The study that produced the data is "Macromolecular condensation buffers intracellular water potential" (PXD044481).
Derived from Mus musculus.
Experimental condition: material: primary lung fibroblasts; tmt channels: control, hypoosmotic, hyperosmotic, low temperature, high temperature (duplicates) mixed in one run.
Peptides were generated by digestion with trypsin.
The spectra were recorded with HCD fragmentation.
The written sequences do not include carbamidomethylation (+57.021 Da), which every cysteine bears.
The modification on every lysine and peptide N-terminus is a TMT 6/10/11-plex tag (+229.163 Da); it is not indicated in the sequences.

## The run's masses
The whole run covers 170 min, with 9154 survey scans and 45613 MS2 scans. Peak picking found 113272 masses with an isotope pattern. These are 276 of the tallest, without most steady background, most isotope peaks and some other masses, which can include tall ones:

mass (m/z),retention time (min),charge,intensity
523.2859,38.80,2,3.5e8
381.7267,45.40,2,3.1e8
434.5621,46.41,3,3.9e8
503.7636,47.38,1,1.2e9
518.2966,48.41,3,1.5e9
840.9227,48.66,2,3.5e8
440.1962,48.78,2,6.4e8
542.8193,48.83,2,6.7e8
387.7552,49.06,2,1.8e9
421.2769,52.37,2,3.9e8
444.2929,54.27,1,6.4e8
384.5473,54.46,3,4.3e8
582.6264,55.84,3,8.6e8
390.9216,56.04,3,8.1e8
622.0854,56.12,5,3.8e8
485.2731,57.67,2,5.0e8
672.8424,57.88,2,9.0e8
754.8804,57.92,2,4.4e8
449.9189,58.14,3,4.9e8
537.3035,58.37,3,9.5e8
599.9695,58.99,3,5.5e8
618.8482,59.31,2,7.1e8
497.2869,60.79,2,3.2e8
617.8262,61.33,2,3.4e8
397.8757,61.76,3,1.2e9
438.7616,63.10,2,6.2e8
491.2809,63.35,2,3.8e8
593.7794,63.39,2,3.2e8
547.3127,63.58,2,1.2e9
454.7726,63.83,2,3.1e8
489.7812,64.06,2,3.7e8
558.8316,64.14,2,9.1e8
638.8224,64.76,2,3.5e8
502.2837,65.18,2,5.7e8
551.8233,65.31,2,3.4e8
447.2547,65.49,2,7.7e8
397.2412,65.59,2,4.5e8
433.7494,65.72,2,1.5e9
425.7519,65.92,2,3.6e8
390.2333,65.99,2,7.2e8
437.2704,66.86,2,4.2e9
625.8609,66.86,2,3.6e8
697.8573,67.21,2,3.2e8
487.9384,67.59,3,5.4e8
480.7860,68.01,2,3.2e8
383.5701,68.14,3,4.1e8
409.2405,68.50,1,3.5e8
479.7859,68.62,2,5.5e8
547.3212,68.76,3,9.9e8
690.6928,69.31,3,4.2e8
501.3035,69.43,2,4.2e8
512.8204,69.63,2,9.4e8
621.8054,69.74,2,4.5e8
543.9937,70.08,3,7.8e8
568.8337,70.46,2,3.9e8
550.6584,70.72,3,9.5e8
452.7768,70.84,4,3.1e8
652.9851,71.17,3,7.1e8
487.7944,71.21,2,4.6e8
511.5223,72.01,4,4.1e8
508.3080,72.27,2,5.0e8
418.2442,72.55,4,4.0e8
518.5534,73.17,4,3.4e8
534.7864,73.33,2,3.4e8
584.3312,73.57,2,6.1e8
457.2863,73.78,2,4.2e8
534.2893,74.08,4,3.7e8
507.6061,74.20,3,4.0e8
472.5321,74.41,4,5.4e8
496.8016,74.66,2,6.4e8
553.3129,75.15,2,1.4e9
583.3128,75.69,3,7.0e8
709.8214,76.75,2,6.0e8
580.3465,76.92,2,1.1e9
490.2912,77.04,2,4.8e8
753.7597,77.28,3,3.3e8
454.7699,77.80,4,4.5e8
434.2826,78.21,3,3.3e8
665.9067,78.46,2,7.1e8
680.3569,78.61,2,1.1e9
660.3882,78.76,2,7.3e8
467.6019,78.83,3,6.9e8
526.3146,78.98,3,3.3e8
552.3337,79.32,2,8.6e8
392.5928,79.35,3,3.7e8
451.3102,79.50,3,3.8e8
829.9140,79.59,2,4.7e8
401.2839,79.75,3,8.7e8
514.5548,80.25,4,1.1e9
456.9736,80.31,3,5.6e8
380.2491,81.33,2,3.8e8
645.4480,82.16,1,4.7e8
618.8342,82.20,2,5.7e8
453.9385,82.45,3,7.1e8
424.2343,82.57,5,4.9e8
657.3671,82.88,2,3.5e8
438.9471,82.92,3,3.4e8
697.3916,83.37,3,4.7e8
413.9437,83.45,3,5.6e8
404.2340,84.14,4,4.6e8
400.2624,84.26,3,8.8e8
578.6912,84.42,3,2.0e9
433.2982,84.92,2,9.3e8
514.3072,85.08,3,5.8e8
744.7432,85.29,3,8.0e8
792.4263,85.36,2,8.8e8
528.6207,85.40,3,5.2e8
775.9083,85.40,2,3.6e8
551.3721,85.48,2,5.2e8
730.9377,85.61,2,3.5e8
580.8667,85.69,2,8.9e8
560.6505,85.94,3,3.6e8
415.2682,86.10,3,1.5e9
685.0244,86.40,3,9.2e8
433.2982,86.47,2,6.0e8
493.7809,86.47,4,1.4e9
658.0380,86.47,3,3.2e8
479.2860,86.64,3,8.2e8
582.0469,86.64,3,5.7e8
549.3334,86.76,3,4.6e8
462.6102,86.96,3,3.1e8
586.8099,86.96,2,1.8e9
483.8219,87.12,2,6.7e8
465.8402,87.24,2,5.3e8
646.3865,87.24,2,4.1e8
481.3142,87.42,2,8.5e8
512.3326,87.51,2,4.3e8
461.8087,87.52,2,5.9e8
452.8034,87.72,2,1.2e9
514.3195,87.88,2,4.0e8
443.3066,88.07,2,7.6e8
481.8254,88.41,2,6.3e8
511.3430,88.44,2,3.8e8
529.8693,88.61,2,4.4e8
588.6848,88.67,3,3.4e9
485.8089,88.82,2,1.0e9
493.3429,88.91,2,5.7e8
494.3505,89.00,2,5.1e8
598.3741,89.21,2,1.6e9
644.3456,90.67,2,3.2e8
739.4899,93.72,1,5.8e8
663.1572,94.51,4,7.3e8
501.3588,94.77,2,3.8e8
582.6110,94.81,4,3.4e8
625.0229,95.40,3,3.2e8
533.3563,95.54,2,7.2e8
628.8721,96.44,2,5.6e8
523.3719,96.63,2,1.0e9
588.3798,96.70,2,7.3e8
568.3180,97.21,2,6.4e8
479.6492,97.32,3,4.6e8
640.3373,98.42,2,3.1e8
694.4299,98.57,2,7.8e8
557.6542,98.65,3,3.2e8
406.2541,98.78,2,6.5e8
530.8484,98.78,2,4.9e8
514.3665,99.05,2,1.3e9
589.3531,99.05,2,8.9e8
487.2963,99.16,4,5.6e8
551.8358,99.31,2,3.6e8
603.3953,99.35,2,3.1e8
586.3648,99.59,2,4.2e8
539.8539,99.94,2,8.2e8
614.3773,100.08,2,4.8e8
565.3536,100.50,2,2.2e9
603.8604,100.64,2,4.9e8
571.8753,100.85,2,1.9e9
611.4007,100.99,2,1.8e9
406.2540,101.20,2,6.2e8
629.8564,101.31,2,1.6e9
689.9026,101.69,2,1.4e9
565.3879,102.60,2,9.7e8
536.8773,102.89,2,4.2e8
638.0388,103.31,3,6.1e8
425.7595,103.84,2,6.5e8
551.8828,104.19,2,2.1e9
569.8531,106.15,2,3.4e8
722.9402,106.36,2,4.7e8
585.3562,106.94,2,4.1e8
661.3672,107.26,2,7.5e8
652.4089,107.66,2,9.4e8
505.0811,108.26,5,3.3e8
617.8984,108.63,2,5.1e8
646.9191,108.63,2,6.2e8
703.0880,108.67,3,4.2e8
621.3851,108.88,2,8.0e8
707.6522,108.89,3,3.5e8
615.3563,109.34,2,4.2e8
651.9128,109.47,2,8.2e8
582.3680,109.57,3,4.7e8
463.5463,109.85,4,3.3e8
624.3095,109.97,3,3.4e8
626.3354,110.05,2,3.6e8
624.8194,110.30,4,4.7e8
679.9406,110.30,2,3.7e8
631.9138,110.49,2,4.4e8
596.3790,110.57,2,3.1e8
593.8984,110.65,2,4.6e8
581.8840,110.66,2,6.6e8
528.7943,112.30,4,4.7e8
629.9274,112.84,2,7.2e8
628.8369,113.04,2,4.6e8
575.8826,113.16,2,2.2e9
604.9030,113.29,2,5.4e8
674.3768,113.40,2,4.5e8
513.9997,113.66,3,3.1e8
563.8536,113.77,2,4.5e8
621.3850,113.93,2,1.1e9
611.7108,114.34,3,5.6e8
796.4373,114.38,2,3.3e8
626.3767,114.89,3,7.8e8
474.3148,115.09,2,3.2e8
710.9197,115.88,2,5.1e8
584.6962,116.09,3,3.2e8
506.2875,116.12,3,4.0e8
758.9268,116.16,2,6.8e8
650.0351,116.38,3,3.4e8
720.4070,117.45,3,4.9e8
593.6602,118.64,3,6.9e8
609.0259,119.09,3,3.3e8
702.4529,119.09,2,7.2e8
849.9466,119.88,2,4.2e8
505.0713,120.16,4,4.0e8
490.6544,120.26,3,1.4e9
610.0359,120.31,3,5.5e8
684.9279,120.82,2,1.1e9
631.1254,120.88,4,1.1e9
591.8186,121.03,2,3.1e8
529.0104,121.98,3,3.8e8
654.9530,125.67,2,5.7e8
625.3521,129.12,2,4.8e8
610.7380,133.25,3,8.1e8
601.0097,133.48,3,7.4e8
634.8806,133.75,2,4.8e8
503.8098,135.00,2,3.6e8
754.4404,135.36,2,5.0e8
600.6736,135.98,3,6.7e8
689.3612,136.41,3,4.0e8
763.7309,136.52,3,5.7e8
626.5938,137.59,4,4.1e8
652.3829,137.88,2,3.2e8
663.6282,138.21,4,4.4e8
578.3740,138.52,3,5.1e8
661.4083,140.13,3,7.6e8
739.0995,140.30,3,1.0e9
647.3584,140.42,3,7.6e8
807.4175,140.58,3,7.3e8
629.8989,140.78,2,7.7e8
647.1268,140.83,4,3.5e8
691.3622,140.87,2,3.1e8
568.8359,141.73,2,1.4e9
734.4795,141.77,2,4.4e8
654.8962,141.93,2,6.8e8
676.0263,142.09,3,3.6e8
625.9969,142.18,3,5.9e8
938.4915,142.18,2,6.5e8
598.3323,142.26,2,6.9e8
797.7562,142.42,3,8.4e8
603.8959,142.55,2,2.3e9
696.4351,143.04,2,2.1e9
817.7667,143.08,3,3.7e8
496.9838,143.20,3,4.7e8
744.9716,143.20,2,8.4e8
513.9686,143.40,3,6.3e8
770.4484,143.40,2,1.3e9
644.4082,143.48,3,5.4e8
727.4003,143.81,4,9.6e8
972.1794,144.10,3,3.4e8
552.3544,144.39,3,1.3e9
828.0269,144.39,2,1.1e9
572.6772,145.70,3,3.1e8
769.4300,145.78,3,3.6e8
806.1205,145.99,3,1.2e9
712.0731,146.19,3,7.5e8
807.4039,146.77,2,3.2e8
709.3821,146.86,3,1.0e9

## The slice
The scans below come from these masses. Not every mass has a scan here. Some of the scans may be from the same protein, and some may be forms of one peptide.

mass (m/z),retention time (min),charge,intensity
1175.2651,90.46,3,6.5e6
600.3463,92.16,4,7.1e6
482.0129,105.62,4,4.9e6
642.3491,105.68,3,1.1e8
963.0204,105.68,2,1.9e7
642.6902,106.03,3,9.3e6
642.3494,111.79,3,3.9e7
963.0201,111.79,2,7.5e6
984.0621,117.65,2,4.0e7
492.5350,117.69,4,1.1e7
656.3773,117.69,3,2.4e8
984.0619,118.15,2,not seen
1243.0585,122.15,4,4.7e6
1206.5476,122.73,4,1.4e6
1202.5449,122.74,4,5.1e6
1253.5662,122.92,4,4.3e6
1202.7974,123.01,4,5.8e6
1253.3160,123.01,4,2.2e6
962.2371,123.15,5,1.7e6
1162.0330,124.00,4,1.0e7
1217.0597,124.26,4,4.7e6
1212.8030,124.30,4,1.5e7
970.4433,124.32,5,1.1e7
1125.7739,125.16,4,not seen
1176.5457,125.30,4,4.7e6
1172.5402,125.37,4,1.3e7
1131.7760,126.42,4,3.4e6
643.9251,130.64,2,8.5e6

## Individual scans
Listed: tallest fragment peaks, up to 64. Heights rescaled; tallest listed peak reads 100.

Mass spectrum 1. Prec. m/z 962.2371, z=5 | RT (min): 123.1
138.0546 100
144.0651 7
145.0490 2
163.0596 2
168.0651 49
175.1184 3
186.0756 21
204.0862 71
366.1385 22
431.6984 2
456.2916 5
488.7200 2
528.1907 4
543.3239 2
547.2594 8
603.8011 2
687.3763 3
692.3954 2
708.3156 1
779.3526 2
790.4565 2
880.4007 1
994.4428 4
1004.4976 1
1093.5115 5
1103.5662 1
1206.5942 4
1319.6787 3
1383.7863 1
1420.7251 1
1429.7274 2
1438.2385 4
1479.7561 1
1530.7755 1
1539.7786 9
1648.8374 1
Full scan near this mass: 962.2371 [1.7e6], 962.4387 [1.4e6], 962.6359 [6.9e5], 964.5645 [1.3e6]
Potential peptides: no confident match

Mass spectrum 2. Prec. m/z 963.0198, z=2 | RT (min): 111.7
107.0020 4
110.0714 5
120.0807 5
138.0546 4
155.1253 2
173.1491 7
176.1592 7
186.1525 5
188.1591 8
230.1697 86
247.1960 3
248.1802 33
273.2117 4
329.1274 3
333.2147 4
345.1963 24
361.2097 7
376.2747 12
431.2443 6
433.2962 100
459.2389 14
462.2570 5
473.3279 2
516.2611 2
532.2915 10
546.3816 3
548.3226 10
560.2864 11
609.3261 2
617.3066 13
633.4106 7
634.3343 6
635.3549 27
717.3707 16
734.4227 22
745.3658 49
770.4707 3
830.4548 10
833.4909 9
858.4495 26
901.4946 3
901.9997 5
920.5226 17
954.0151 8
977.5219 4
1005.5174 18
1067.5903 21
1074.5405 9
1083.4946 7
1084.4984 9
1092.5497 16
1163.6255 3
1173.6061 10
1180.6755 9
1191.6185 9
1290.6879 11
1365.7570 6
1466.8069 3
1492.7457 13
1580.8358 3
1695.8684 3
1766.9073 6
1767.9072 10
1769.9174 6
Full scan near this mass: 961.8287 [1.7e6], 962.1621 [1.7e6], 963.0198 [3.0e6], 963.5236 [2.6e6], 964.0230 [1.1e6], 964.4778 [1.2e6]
Potential peptides:
1. DNTGQIFSVVSN(+0.98)GK (confident)
From: Thrombospondin-1 (Thbs1, P35441)
Peaks accounted for: 433.2962 [y(2)] | 230.1697 [tag ion] | 745.3658 [b(5)] | 635.3549 [y(4)] | 858.4495 [b(6)] | 345.1963 [b(1)] | 734.4227 [y(5)] | 1067.5903 [y(8)] | 1005.5174 [b(7)] | 920.5226 [y(7)] | 1092.5497 [b(8)] | 717.3707 [a(5)] | 459.2389 [b(2)] | 617.3066 [b(4)] | 1492.7457 [b(12)] | 376.2747 [y(1)] | 560.2864 [b(3)] | 1290.6879 [b(10)] | 532.2915 [a(3)] | 548.3226 [y(3)] | 830.4548 [a(6)] | 1173.6061 [b(9)-H2O] | 1191.6185 [b(9)] | 1074.5405 [b(8)-H2O] | 1180.6755 [y(9)] | 833.4909 [y(6)] | 954.0151 [prec-H2O²⁺] | 1365.7570 [y(11)] | 431.2443 [a(2)] | 120.0807 [imm. F] | 977.5219 [a(7)] | 1580.8358 [y(13)] | 1466.8069 [y(12)] | 1163.6255 [a(9)]

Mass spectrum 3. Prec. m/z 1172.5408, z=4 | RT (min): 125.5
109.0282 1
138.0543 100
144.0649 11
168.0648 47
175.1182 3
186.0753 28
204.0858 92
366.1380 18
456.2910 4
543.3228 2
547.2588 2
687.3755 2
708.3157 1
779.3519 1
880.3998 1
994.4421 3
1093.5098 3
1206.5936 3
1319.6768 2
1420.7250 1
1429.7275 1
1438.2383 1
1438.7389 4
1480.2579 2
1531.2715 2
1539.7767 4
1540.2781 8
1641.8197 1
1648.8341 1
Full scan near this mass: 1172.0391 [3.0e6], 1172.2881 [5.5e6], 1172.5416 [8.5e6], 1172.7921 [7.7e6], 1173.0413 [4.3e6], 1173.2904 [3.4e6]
Potential peptides: unassigned

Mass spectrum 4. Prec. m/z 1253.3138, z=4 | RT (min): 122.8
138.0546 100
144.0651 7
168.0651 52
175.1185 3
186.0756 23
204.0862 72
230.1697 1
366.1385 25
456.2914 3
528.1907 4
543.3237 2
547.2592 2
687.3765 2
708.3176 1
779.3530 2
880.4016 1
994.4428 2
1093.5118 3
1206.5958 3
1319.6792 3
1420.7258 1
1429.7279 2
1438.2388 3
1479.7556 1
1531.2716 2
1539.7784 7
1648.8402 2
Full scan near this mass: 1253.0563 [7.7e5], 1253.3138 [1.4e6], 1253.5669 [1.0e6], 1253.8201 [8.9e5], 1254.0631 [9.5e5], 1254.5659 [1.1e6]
Potential peptides: no peptide assigned

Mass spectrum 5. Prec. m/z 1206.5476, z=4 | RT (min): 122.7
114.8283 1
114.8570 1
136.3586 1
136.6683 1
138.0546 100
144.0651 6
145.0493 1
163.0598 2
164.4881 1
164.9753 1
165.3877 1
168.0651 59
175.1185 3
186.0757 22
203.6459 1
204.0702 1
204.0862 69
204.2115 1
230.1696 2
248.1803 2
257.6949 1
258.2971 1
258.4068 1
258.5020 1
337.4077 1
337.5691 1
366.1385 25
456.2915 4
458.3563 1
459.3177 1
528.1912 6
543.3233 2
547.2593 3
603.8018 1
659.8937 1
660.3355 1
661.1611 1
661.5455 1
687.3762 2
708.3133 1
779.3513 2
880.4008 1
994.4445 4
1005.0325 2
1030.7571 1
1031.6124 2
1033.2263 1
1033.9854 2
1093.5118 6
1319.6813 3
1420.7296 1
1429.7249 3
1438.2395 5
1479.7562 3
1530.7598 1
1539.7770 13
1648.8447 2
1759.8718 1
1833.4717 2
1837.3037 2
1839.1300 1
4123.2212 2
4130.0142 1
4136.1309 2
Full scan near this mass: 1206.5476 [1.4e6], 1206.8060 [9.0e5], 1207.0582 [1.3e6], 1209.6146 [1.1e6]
Potential peptides: unassigned

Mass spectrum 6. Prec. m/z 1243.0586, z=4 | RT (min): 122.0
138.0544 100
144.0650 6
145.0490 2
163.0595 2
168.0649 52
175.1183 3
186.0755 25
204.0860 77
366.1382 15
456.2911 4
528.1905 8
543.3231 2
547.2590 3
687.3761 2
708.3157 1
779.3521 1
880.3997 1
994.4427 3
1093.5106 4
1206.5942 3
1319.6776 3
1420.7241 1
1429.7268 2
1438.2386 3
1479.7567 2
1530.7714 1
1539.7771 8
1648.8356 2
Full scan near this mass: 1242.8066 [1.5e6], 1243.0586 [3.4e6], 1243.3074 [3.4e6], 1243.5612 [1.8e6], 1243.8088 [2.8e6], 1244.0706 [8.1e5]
Potential peptides: no reliable match

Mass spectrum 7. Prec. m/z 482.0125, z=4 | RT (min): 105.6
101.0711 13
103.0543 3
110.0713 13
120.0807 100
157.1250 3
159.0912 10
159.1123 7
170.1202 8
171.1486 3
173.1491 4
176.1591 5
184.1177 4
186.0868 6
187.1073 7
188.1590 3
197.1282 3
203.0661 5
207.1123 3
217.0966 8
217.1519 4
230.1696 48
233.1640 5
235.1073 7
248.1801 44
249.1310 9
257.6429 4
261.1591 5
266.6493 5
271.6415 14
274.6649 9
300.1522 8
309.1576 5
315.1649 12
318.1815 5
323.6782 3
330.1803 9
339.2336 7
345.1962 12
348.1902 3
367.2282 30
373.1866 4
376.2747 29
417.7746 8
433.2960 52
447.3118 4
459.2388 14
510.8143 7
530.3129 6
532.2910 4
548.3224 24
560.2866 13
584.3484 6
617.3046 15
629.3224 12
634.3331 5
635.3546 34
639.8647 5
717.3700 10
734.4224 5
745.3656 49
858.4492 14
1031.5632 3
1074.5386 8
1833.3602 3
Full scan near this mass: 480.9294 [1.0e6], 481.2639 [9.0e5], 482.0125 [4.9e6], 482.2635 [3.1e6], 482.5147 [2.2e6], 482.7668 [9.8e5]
Same neutral mass as scan 2, in a different charge state, but 6 min earlier. Shared peaks include scan 2's b(4), b(5), b(6), y(1), y(2), y(3), y(4) and y(5).
Potential peptides:
1. DNTGQIFSVVSN(+0.98)GK (confident)
From: Thrombospondin-1 (Thbs1, P35441)
Peaks accounted for: 120.0807 [imm. F] | 433.2960 [y(2)] | 745.3656 [b(5)] | 230.1696 [tag ion] | 635.3546 [y(4)] | 376.2747 [y(1)] | 548.3224 [y(3)] | 617.3046 [b(4)] | 459.2388 [b(2)] | 858.4492 [b(6)] | 560.2866 [b(3)] | 101.0711 [imm. Q] | 345.1962 [b(1)] | 717.3700 [a(5)] | 330.1803 [IFS-H2O internal] | 274.6649 [y(3)²⁺] | 217.0966 [FS-H2O internal] | 1074.5386 [b(8)-H2O] | 187.1073 [SV internal] | 235.1073 [FS internal] | 159.1123 [SV-CO internal] | 530.3129 [y(3)-H2O] | 186.0868 [GQ internal] | 233.1640 [IF-CO internal] | 734.4224 [y(5)] | 261.1591 [IF internal] | 318.1815 [y(4)²⁺] | 203.0661 [SN(+0.98) internal] | 532.2910 [a(3)] | 217.1519 [y(2)²⁺] | 348.1902 [IFS internal] | 207.1123 [FS-CO internal]

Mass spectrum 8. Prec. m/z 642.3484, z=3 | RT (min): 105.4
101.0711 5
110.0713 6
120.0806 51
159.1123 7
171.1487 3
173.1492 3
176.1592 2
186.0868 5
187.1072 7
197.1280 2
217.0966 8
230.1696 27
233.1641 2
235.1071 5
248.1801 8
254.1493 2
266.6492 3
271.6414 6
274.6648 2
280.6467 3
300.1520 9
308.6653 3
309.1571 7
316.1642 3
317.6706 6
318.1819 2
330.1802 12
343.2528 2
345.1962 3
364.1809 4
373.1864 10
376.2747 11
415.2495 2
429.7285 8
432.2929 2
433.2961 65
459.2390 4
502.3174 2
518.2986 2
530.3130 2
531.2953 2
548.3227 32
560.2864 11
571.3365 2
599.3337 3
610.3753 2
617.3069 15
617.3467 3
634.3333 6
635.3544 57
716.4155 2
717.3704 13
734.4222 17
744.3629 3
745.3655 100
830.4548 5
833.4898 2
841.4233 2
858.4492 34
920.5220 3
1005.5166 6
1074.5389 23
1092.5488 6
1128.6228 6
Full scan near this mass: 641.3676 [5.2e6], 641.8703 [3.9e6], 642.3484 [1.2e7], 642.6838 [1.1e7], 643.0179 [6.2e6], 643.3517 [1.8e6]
Same neutral mass as scan 2, in a different charge state, but 6 min earlier. Shared peaks include that scan's b(8), y(1), y(2), y(3), y(4), y(5), y(6) and y(7).
Potential peptides:
1. DNTGQIFSVVSN(+0.98)GK (confident)
From: Thrombospondin-1 (Thbs1, P35441)
Peaks accounted for: 745.3655 [b(5)] | 433.2961 [y(2)] | 635.3544 [y(4)] | 120.0806 [imm. F] | 858.4492 [b(6)] | 548.3227 [y(3)] | 230.1696 [tag ion] | 1074.5389 [b(8)-H2O] | 734.4222 [y(5)] | 617.3069 [b(4)] | 717.3704 [a(5)] | 376.2747 [y(1)] | 560.2864 [b(3)] | 217.0966 [FS-H2O internal] | 187.1072 [SV internal] | 159.1123 [SV-CO internal] | 1005.5166 [b(7)] | 1092.5488 [b(8)] | 101.0711 [imm. Q] | 830.4548 [a(6)] | 186.0868 [GQ internal] | 235.1071 [FS internal] | 459.2390 [b(2)] | 920.5220 [y(7)] | 345.1962 [b(1)] | 617.3467 [y(4)-H2O] | 531.2953 [y(3)-NH3] | 716.4155 [y(5)-H2O] | 833.4898 [y(6)] | 530.3130 [y(3)-H2O] | 841.4233 [b(6)-NH3] | 274.6648 [y(3)²⁺] | 318.1819 [y(4)²⁺]

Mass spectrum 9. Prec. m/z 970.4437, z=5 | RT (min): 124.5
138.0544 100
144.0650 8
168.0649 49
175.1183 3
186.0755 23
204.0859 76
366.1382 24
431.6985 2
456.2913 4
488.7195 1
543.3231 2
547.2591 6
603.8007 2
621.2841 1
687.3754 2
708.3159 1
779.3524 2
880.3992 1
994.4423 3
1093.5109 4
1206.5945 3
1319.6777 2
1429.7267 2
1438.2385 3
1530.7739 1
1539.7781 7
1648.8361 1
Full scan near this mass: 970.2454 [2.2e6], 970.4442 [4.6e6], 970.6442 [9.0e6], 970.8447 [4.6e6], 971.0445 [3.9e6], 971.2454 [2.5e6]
Potential peptides: no peptide assigned

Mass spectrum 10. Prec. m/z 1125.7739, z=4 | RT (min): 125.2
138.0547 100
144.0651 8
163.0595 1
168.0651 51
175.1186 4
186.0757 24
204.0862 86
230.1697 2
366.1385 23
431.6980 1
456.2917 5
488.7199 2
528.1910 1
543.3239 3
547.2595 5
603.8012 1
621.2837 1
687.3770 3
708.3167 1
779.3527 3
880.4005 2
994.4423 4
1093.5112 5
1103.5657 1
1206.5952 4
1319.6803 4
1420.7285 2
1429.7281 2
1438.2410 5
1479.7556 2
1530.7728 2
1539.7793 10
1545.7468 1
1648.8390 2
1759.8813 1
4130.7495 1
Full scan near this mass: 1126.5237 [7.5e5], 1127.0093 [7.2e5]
Potential peptides: no peptide assigned

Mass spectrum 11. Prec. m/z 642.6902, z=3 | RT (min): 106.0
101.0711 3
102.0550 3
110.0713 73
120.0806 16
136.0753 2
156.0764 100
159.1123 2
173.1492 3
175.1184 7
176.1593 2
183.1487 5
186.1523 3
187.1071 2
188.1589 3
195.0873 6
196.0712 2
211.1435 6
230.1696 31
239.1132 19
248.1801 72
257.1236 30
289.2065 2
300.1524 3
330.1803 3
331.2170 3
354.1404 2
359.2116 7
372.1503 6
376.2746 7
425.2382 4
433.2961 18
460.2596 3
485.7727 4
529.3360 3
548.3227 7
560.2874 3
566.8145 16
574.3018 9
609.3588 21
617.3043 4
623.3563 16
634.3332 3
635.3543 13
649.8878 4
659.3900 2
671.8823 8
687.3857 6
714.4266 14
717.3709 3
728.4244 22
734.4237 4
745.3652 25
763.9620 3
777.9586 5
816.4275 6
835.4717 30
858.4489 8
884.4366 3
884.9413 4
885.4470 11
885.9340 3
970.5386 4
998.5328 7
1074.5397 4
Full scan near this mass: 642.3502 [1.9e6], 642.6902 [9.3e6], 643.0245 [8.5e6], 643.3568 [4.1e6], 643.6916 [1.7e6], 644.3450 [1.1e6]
Potential peptides:
1. DNTGQIFSVVSN(+0.98)GK via the M+1 peak (leaning)
From: Thrombospondin-1 (Thbs1, P35441), if the peptide is right
Peaks accounted for: 230.1696 [tag ion] | 745.3652 [b(5)] | 433.2961 [y(2)] | 120.0806 [imm. F] | 635.3543 [y(4)] | 858.4489 [b(6)] | 548.3227 [y(3)] | 376.2746 [y(1)] | 1074.5397 [b(8)-H2O] | 617.3043 [b(4)] | 734.4237 [y(5)] | 717.3709 [a(5)] | 101.0711 [imm. Q] | 560.2874 [b(3)]

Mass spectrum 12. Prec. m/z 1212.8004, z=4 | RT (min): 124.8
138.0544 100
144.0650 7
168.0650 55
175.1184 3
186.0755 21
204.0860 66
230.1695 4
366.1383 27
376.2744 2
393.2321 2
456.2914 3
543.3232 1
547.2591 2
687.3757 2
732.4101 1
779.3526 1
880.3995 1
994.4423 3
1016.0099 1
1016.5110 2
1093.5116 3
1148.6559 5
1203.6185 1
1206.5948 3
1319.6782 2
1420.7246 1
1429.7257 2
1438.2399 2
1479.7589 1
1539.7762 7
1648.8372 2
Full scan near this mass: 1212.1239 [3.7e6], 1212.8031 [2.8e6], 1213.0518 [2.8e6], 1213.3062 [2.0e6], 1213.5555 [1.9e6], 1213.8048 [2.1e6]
Potential peptides: none found

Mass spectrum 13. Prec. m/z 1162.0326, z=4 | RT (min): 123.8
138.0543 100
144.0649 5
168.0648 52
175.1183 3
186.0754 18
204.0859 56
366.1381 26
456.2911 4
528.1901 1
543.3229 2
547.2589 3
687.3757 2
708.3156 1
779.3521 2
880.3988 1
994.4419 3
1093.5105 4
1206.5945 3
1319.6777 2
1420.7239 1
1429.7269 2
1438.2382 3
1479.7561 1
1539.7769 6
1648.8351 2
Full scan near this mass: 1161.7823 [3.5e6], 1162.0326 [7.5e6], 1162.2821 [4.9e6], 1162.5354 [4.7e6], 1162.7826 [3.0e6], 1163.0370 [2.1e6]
Potential peptides: no peptide assigned

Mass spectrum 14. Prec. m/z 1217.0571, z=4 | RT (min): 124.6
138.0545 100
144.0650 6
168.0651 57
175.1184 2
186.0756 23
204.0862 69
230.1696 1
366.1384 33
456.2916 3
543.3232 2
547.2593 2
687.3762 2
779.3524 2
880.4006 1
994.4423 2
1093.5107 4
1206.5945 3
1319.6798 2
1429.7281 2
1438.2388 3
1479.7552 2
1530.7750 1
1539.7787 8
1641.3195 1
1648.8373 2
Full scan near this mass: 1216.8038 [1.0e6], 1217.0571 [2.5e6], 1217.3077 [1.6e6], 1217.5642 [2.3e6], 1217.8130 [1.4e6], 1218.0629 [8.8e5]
Potential peptides:
1. GCSSSATNVLLTLDNNVVN(+1987.71)GSSPAIR via the M+2 peak (fairly confident)
From: a variant or close relative of Thrombospondin-1 (Thbs1, P35441)
Peaks accounted for: 138.0545 [HexNAc fragment oxonium] | 204.0862 [HexNAc oxonium] | 168.0651 [HexNAc-2H2O oxonium] | 366.1384 [HexHexNAc oxonium] | 186.0756 [HexNAc-H2O oxonium] | 1539.7787 [y(15)-NH3] | 144.0650 [HexNAc fragment oxonium] | 1093.5107 [b(9)] | 1206.5945 [b(10)] | 456.2916 [y(4)] | 1438.2388 [Y0²⁺] | 994.4423 [b(8)] | 1319.6798 [b(11)] | 175.1184 [y(1)] | 687.3762 [y(7)] | 543.3232 [y(5)] | 1648.8373 [b(14)] | 779.3524 [b(6)] | 880.4006 [b(7)] | 230.1696 [tag ion] | 1641.3195 [Y2²⁺]

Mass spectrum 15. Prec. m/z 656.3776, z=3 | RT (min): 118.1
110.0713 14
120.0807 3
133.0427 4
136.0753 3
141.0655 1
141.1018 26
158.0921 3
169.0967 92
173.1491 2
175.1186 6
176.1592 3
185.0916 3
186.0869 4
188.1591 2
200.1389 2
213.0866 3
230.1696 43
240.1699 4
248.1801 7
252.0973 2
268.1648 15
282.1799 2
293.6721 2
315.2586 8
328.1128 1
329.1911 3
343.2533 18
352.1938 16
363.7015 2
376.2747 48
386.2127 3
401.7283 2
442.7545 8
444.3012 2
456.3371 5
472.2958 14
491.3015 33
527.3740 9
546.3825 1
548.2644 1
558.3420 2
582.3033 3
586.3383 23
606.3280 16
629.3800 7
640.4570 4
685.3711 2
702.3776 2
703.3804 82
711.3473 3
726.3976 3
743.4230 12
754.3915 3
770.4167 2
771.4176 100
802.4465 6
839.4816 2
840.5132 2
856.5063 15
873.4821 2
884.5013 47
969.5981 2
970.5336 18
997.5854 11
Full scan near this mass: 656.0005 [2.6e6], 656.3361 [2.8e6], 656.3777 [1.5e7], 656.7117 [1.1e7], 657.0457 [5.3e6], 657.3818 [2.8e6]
Potential peptides:
1. IENANLIPAVPDDK (confident)
From: Thrombospondin-1 (Thbs1, P35441)
Peaks accounted for: 771.4176 [b(5)] | 169.0967 [PA internal] | 703.3804 [y(4)] | 376.2747 [y(1)] | 884.5013 [b(6)] | 230.1696 [tag ion] | 491.3015 [y(2)] | 141.1018 [PA-CO internal] | 586.3383 [b(3)] | 343.2533 [b(1)] | 970.5336 [y(7)] | 352.1938 [y(4)²⁺] | 606.3280 [y(3)] | 856.5063 [a(6)] | 268.1648 [PAV internal] | 472.2958 [b(2)] | 743.4230 [a(5)] | 997.5854 [b(7)] | 315.2586 [a(1)] | 802.4465 [y(5)] | 186.0869 [NA internal] | 213.0866 [PD internal] | 185.0916 [PD-CO internal] | 754.3915 [b(5)-NH3] | 158.0921 [NA-CO internal] | 873.4821 [y(6)] | 558.3420 [a(3)] | 401.7283 [y(5)²⁺] | 444.3012 [a(2)] | 685.3711 [y(4)-H2O] | 282.1799 [IPA internal] | 328.1128 [PDD internal]

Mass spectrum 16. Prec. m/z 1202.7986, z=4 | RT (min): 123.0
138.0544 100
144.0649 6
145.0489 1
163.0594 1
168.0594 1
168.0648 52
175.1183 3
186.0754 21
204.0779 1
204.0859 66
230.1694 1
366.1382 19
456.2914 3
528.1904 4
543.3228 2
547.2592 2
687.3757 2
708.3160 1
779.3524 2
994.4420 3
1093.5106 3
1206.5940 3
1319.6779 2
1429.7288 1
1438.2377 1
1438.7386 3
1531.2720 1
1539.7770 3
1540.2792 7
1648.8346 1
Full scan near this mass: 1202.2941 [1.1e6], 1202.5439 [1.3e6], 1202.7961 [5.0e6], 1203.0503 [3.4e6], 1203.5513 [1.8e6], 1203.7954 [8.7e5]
Potential peptides: no reliable match

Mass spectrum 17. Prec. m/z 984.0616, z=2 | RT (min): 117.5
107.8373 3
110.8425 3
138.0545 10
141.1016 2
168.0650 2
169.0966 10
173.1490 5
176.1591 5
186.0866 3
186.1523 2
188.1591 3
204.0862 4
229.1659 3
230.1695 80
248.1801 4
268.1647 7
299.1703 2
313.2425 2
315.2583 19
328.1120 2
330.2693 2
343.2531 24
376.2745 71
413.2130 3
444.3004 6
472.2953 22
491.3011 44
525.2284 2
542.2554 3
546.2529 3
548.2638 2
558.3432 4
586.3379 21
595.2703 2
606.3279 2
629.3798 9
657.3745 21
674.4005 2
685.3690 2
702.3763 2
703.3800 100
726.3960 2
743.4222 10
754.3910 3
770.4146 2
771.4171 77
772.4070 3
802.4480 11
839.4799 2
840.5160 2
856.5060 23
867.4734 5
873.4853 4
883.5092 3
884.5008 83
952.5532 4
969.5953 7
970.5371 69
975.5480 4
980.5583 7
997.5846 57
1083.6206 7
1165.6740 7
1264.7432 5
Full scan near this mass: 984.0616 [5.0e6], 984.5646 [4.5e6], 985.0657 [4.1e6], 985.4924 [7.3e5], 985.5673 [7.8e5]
Same neutral mass as scan 15, in a different charge state. The peaks in common include that scan's b(7), y(1), y(2), y(3), y(4), y(5), y(6) and y(7).
Potential peptides:
1. IENANLIPAVPDDK (confident)
From: Thrombospondin-1 (Thbs1, P35441)
Peaks accounted for: 703.3800 [y(4)] | 884.5008 [b(6)] | 230.1695 [tag ion] | 771.4171 [b(5)] | 376.2745 [y(1)] | 970.5371 [y(7)] | 997.5846 [b(7)] | 491.3011 [y(2)] | 343.2531 [b(1)] | 856.5060 [a(6)] | 472.2953 [b(2)] | 586.3379 [b(3)] | 657.3745 [b(4)] | 315.2583 [a(1)] | 802.4480 [y(5)] | 169.0966 [PA internal] | 743.4222 [a(5)] | 629.3798 [a(4)] | 1165.6740 [b(9)] | 980.5583 [b(7)-NH3] | 1083.6206 [y(8)] | 969.5953 [a(7)] | 268.1647 [PAV internal] | 444.3004 [a(2)] | 867.4734 [b(6)-NH3] | 1264.7432 [b(10)] | 873.4853 [y(6)] | 558.3432 [a(3)] | 975.5480 [prec-NH3²⁺] | 754.3910 [b(5)-NH3] | 186.0866 [NA internal] | 413.2130 [NANL internal] | 685.3690 [y(4)-H2O] | 299.1703 [ANL internal] | 141.1016 [PA-CO internal] | 606.3279 [y(3)] | 328.1120 [PDD internal] | 595.2703 [PAVPDD internal]

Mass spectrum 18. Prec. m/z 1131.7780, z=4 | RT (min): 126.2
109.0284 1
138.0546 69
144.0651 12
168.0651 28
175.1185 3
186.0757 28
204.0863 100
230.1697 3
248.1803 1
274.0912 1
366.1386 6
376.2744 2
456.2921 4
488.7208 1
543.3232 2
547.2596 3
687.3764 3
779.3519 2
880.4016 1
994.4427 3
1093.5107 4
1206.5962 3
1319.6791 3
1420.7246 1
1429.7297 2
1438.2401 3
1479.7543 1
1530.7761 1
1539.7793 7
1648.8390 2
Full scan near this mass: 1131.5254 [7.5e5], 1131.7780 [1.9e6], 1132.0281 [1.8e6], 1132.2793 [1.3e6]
Potential peptides: none found

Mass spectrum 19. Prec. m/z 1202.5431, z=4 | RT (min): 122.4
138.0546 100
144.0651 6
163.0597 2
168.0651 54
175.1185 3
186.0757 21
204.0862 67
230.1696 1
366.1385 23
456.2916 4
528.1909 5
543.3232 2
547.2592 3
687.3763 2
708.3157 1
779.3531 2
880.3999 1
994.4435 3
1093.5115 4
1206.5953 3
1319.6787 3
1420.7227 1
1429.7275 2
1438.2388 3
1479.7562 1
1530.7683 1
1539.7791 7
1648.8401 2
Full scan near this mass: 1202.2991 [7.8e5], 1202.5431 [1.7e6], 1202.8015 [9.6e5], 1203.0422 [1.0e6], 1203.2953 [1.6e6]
Potential peptides: unknown

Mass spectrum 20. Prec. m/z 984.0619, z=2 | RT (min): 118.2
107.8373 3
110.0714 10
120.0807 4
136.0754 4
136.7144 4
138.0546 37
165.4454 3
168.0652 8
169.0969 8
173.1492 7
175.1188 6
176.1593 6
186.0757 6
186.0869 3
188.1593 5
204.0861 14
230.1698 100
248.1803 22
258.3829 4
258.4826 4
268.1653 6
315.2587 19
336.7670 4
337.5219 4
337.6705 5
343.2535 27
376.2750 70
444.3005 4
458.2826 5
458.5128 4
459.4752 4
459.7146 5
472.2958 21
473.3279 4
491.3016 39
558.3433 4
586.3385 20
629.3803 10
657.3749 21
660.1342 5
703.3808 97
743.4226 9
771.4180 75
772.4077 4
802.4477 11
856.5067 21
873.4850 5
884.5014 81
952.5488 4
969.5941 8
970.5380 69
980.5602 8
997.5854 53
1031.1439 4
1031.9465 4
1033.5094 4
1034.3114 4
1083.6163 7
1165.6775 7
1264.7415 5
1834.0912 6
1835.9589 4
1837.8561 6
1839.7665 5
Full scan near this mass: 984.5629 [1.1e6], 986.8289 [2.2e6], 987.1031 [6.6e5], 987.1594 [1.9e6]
Same precursor as scan 17. The peaks in common include scan 17's b(10), y(1), y(2), y(4), y(5), y(6), y(7) and y(8).
Potential peptides:
1. IENANLIPAVPDDK (confident)
From: Thrombospondin-1 (Thbs1, P35441)
Peaks accounted for: 230.1698 [tag ion] | 703.3808 [y(4)] | 884.5014 [b(6)] | 771.4180 [b(5)] | 376.2750 [y(1)] | 970.5380 [y(7)] | 997.5854 [b(7)] | 491.3016 [y(2)] | 343.2535 [b(1)] | 472.2958 [b(2)] | 856.5067 [a(6)] | 657.3749 [b(4)] | 586.3385 [b(3)] | 315.2587 [a(1)] | 802.4477 [y(5)] | 629.3803 [a(4)] | 743.4226 [a(5)] | 980.5602 [b(7)-NH3] | 969.5941 [a(7)] | 169.0969 [PA internal] | 1165.6775 [b(9)] | 1083.6163 [y(8)] | 268.1653 [PAV internal] | 1264.7415 [b(10)] | 873.4850 [y(6)] | 444.3005 [a(2)] | 558.3433 [a(3)] | 186.0869 [NA internal]

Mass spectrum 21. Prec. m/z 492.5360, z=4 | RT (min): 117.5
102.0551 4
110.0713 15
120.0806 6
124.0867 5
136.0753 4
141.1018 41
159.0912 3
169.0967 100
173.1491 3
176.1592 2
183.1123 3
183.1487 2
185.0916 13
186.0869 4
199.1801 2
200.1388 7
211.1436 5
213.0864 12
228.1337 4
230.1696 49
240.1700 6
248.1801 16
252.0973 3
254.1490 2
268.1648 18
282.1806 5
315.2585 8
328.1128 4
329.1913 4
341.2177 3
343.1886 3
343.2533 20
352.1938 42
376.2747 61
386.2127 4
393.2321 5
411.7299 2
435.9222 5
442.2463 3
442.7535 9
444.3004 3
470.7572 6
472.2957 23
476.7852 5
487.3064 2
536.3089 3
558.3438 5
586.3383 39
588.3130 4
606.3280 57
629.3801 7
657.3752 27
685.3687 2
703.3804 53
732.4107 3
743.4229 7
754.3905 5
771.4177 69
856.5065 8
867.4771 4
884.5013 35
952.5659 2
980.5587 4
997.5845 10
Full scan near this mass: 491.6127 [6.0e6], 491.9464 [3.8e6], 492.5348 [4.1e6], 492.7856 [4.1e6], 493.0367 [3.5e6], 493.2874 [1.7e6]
The same neutral mass as scan 15, at another charge. The peaks in common include scan 15's b(3), b(5), b(6), b(7), y(1), y(3), y(4) and y(4)²⁺.
Potential peptides:
1. IENANLIPAVPDDK (confident)
From: Thrombospondin-1 (Thbs1, P35441)
Peaks accounted for: 169.0967 [PA internal] | 771.4177 [b(5)] | 376.2747 [y(1)] | 606.3280 [y(3)] | 703.3804 [y(4)] | 230.1696 [tag ion] | 352.1938 [y(4)²⁺] | 141.1018 [PA-CO internal] | 586.3383 [b(3)] | 884.5013 [b(6)] | 657.3752 [b(4)] | 472.2957 [b(2)] | 343.2533 [b(1)] | 268.1648 [PAV internal] | 185.0916 [PD-CO internal] | 213.0864 [PD internal] | 997.5845 [b(7)] | 856.5065 [a(6)] | 315.2585 [a(1)] | 629.3801 [a(4)] | 200.1388 [NL-CO internal] | 743.4229 [a(5)] | 211.1436 [IP internal] | 282.1806 [IPA internal] | 558.3438 [a(3)] | 754.3905 [b(5)-NH3] | 328.1128 [PDD internal] | 102.0551 [imm. E] | 228.1337 [NL internal] | 186.0869 [NA internal] | 867.4771 [b(6)-NH3] | 980.5587 [b(7)-NH3] | 588.3130 [y(3)-H2O] | 343.1886 [y(4)-H2O²⁺] | 444.3004 [a(2)] | 341.2177 [NLI internal] | 183.1487 [IP-CO internal] | 685.3687 [y(4)-H2O]

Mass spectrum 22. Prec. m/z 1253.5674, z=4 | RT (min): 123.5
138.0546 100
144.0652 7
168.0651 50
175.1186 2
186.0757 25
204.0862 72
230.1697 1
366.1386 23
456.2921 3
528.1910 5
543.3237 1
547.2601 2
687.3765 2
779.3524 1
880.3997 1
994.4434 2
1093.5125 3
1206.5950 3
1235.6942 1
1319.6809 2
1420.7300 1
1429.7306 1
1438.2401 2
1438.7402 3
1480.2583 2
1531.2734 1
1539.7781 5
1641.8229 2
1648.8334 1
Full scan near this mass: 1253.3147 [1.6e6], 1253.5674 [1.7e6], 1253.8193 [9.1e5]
Potential peptides: no peptide assigned

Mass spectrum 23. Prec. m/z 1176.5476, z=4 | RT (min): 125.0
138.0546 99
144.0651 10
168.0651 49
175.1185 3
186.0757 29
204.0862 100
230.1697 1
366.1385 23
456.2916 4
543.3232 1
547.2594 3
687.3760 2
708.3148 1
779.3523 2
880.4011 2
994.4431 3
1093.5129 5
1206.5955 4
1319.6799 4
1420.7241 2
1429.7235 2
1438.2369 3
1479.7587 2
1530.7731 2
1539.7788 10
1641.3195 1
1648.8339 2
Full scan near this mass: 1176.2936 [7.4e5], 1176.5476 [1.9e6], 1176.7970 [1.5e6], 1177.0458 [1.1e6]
Potential peptides:
1. GCSSSATNVLLTLDNNVVN(+1825.66)GSSPAIR via the M+2 peak (fairly confident)
From: a variant or close relative of Thrombospondin-1 (Thbs1, P35441)
Peaks accounted for: 204.0862 [HexNAc oxonium] | 138.0546 [HexNAc fragment oxonium] | 168.0651 [HexNAc-2H2O oxonium] | 186.0757 [HexNAc-H2O oxonium] | 366.1385 [HexHexNAc oxonium] | 144.0651 [HexNAc fragment oxonium] | 1539.7788 [y(15)-NH3] | 1093.5129 [b(9)] | 456.2916 [y(4)] | 1206.5955 [b(10)] | 1319.6799 [b(11)] | 1438.2369 [Y0²⁺] | 994.4431 [b(8)] | 175.1185 [y(1)] | 1648.8339 [b(14)] | 687.3760 [y(7)] | 1420.7241 [b(12)] | 880.4011 [b(7)] | 779.3523 [b(6)] | 543.3232 [y(5)] | 1641.3195 [Y2²⁺] | 230.1697 [tag ion] | 708.3148 [b(5)]

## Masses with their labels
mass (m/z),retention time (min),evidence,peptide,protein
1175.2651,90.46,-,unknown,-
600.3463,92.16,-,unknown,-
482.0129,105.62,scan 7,DNTGQIFSVVSN(+0.98)GK,Thbs1
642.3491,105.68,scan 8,DNTGQIFSVVSN(+0.98)GK,Thbs1
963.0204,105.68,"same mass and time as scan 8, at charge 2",DNTGQIFSVVSN(+0.98)GK,Thbs1
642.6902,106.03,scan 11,DNTGQIFSVVSN(+0.98)GK via the M+1 peak (uncertain),"Thbs1, if the peptide is right"
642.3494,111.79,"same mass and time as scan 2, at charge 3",DNTGQIFSVVSN(+0.98)GK,Thbs1
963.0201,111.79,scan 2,DNTGQIFSVVSN(+0.98)GK,Thbs1
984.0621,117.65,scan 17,IENANLIPAVPDDK,Thbs1
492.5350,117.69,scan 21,IENANLIPAVPDDK,Thbs1
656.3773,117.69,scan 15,IENANLIPAVPDDK,Thbs1
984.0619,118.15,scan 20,IENANLIPAVPDDK,Thbs1
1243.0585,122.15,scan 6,unknown,-
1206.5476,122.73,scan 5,unknown,-
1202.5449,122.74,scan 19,unknown,-
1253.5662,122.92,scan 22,unknown,-
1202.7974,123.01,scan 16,unknown,-
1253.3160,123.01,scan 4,unknown,-
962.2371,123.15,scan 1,unknown,-
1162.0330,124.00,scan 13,unknown,-
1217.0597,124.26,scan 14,GCSSSATNVLLTLDNNVVN(+1987.71)GSSPAIR via the M+2 peak,a variant or close relative of Thbs1
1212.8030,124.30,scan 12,unknown,-
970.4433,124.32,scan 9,unknown,-
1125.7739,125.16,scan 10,unknown,-
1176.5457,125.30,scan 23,GCSSSATNVLLTLDNNVVN(+1825.66)GSSPAIR via the M+2 peak,a variant or close relative of Thbs1
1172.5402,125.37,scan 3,unknown,-
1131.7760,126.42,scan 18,unknown,-
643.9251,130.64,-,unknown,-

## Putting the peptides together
- Scans 2, 7, 8, 14, 15, 17, 20, 21 and 23: 3 peptides of Thrombospondin-1 (Thbs1, P35441) or of its close relatives. Scan 11 may belong here too.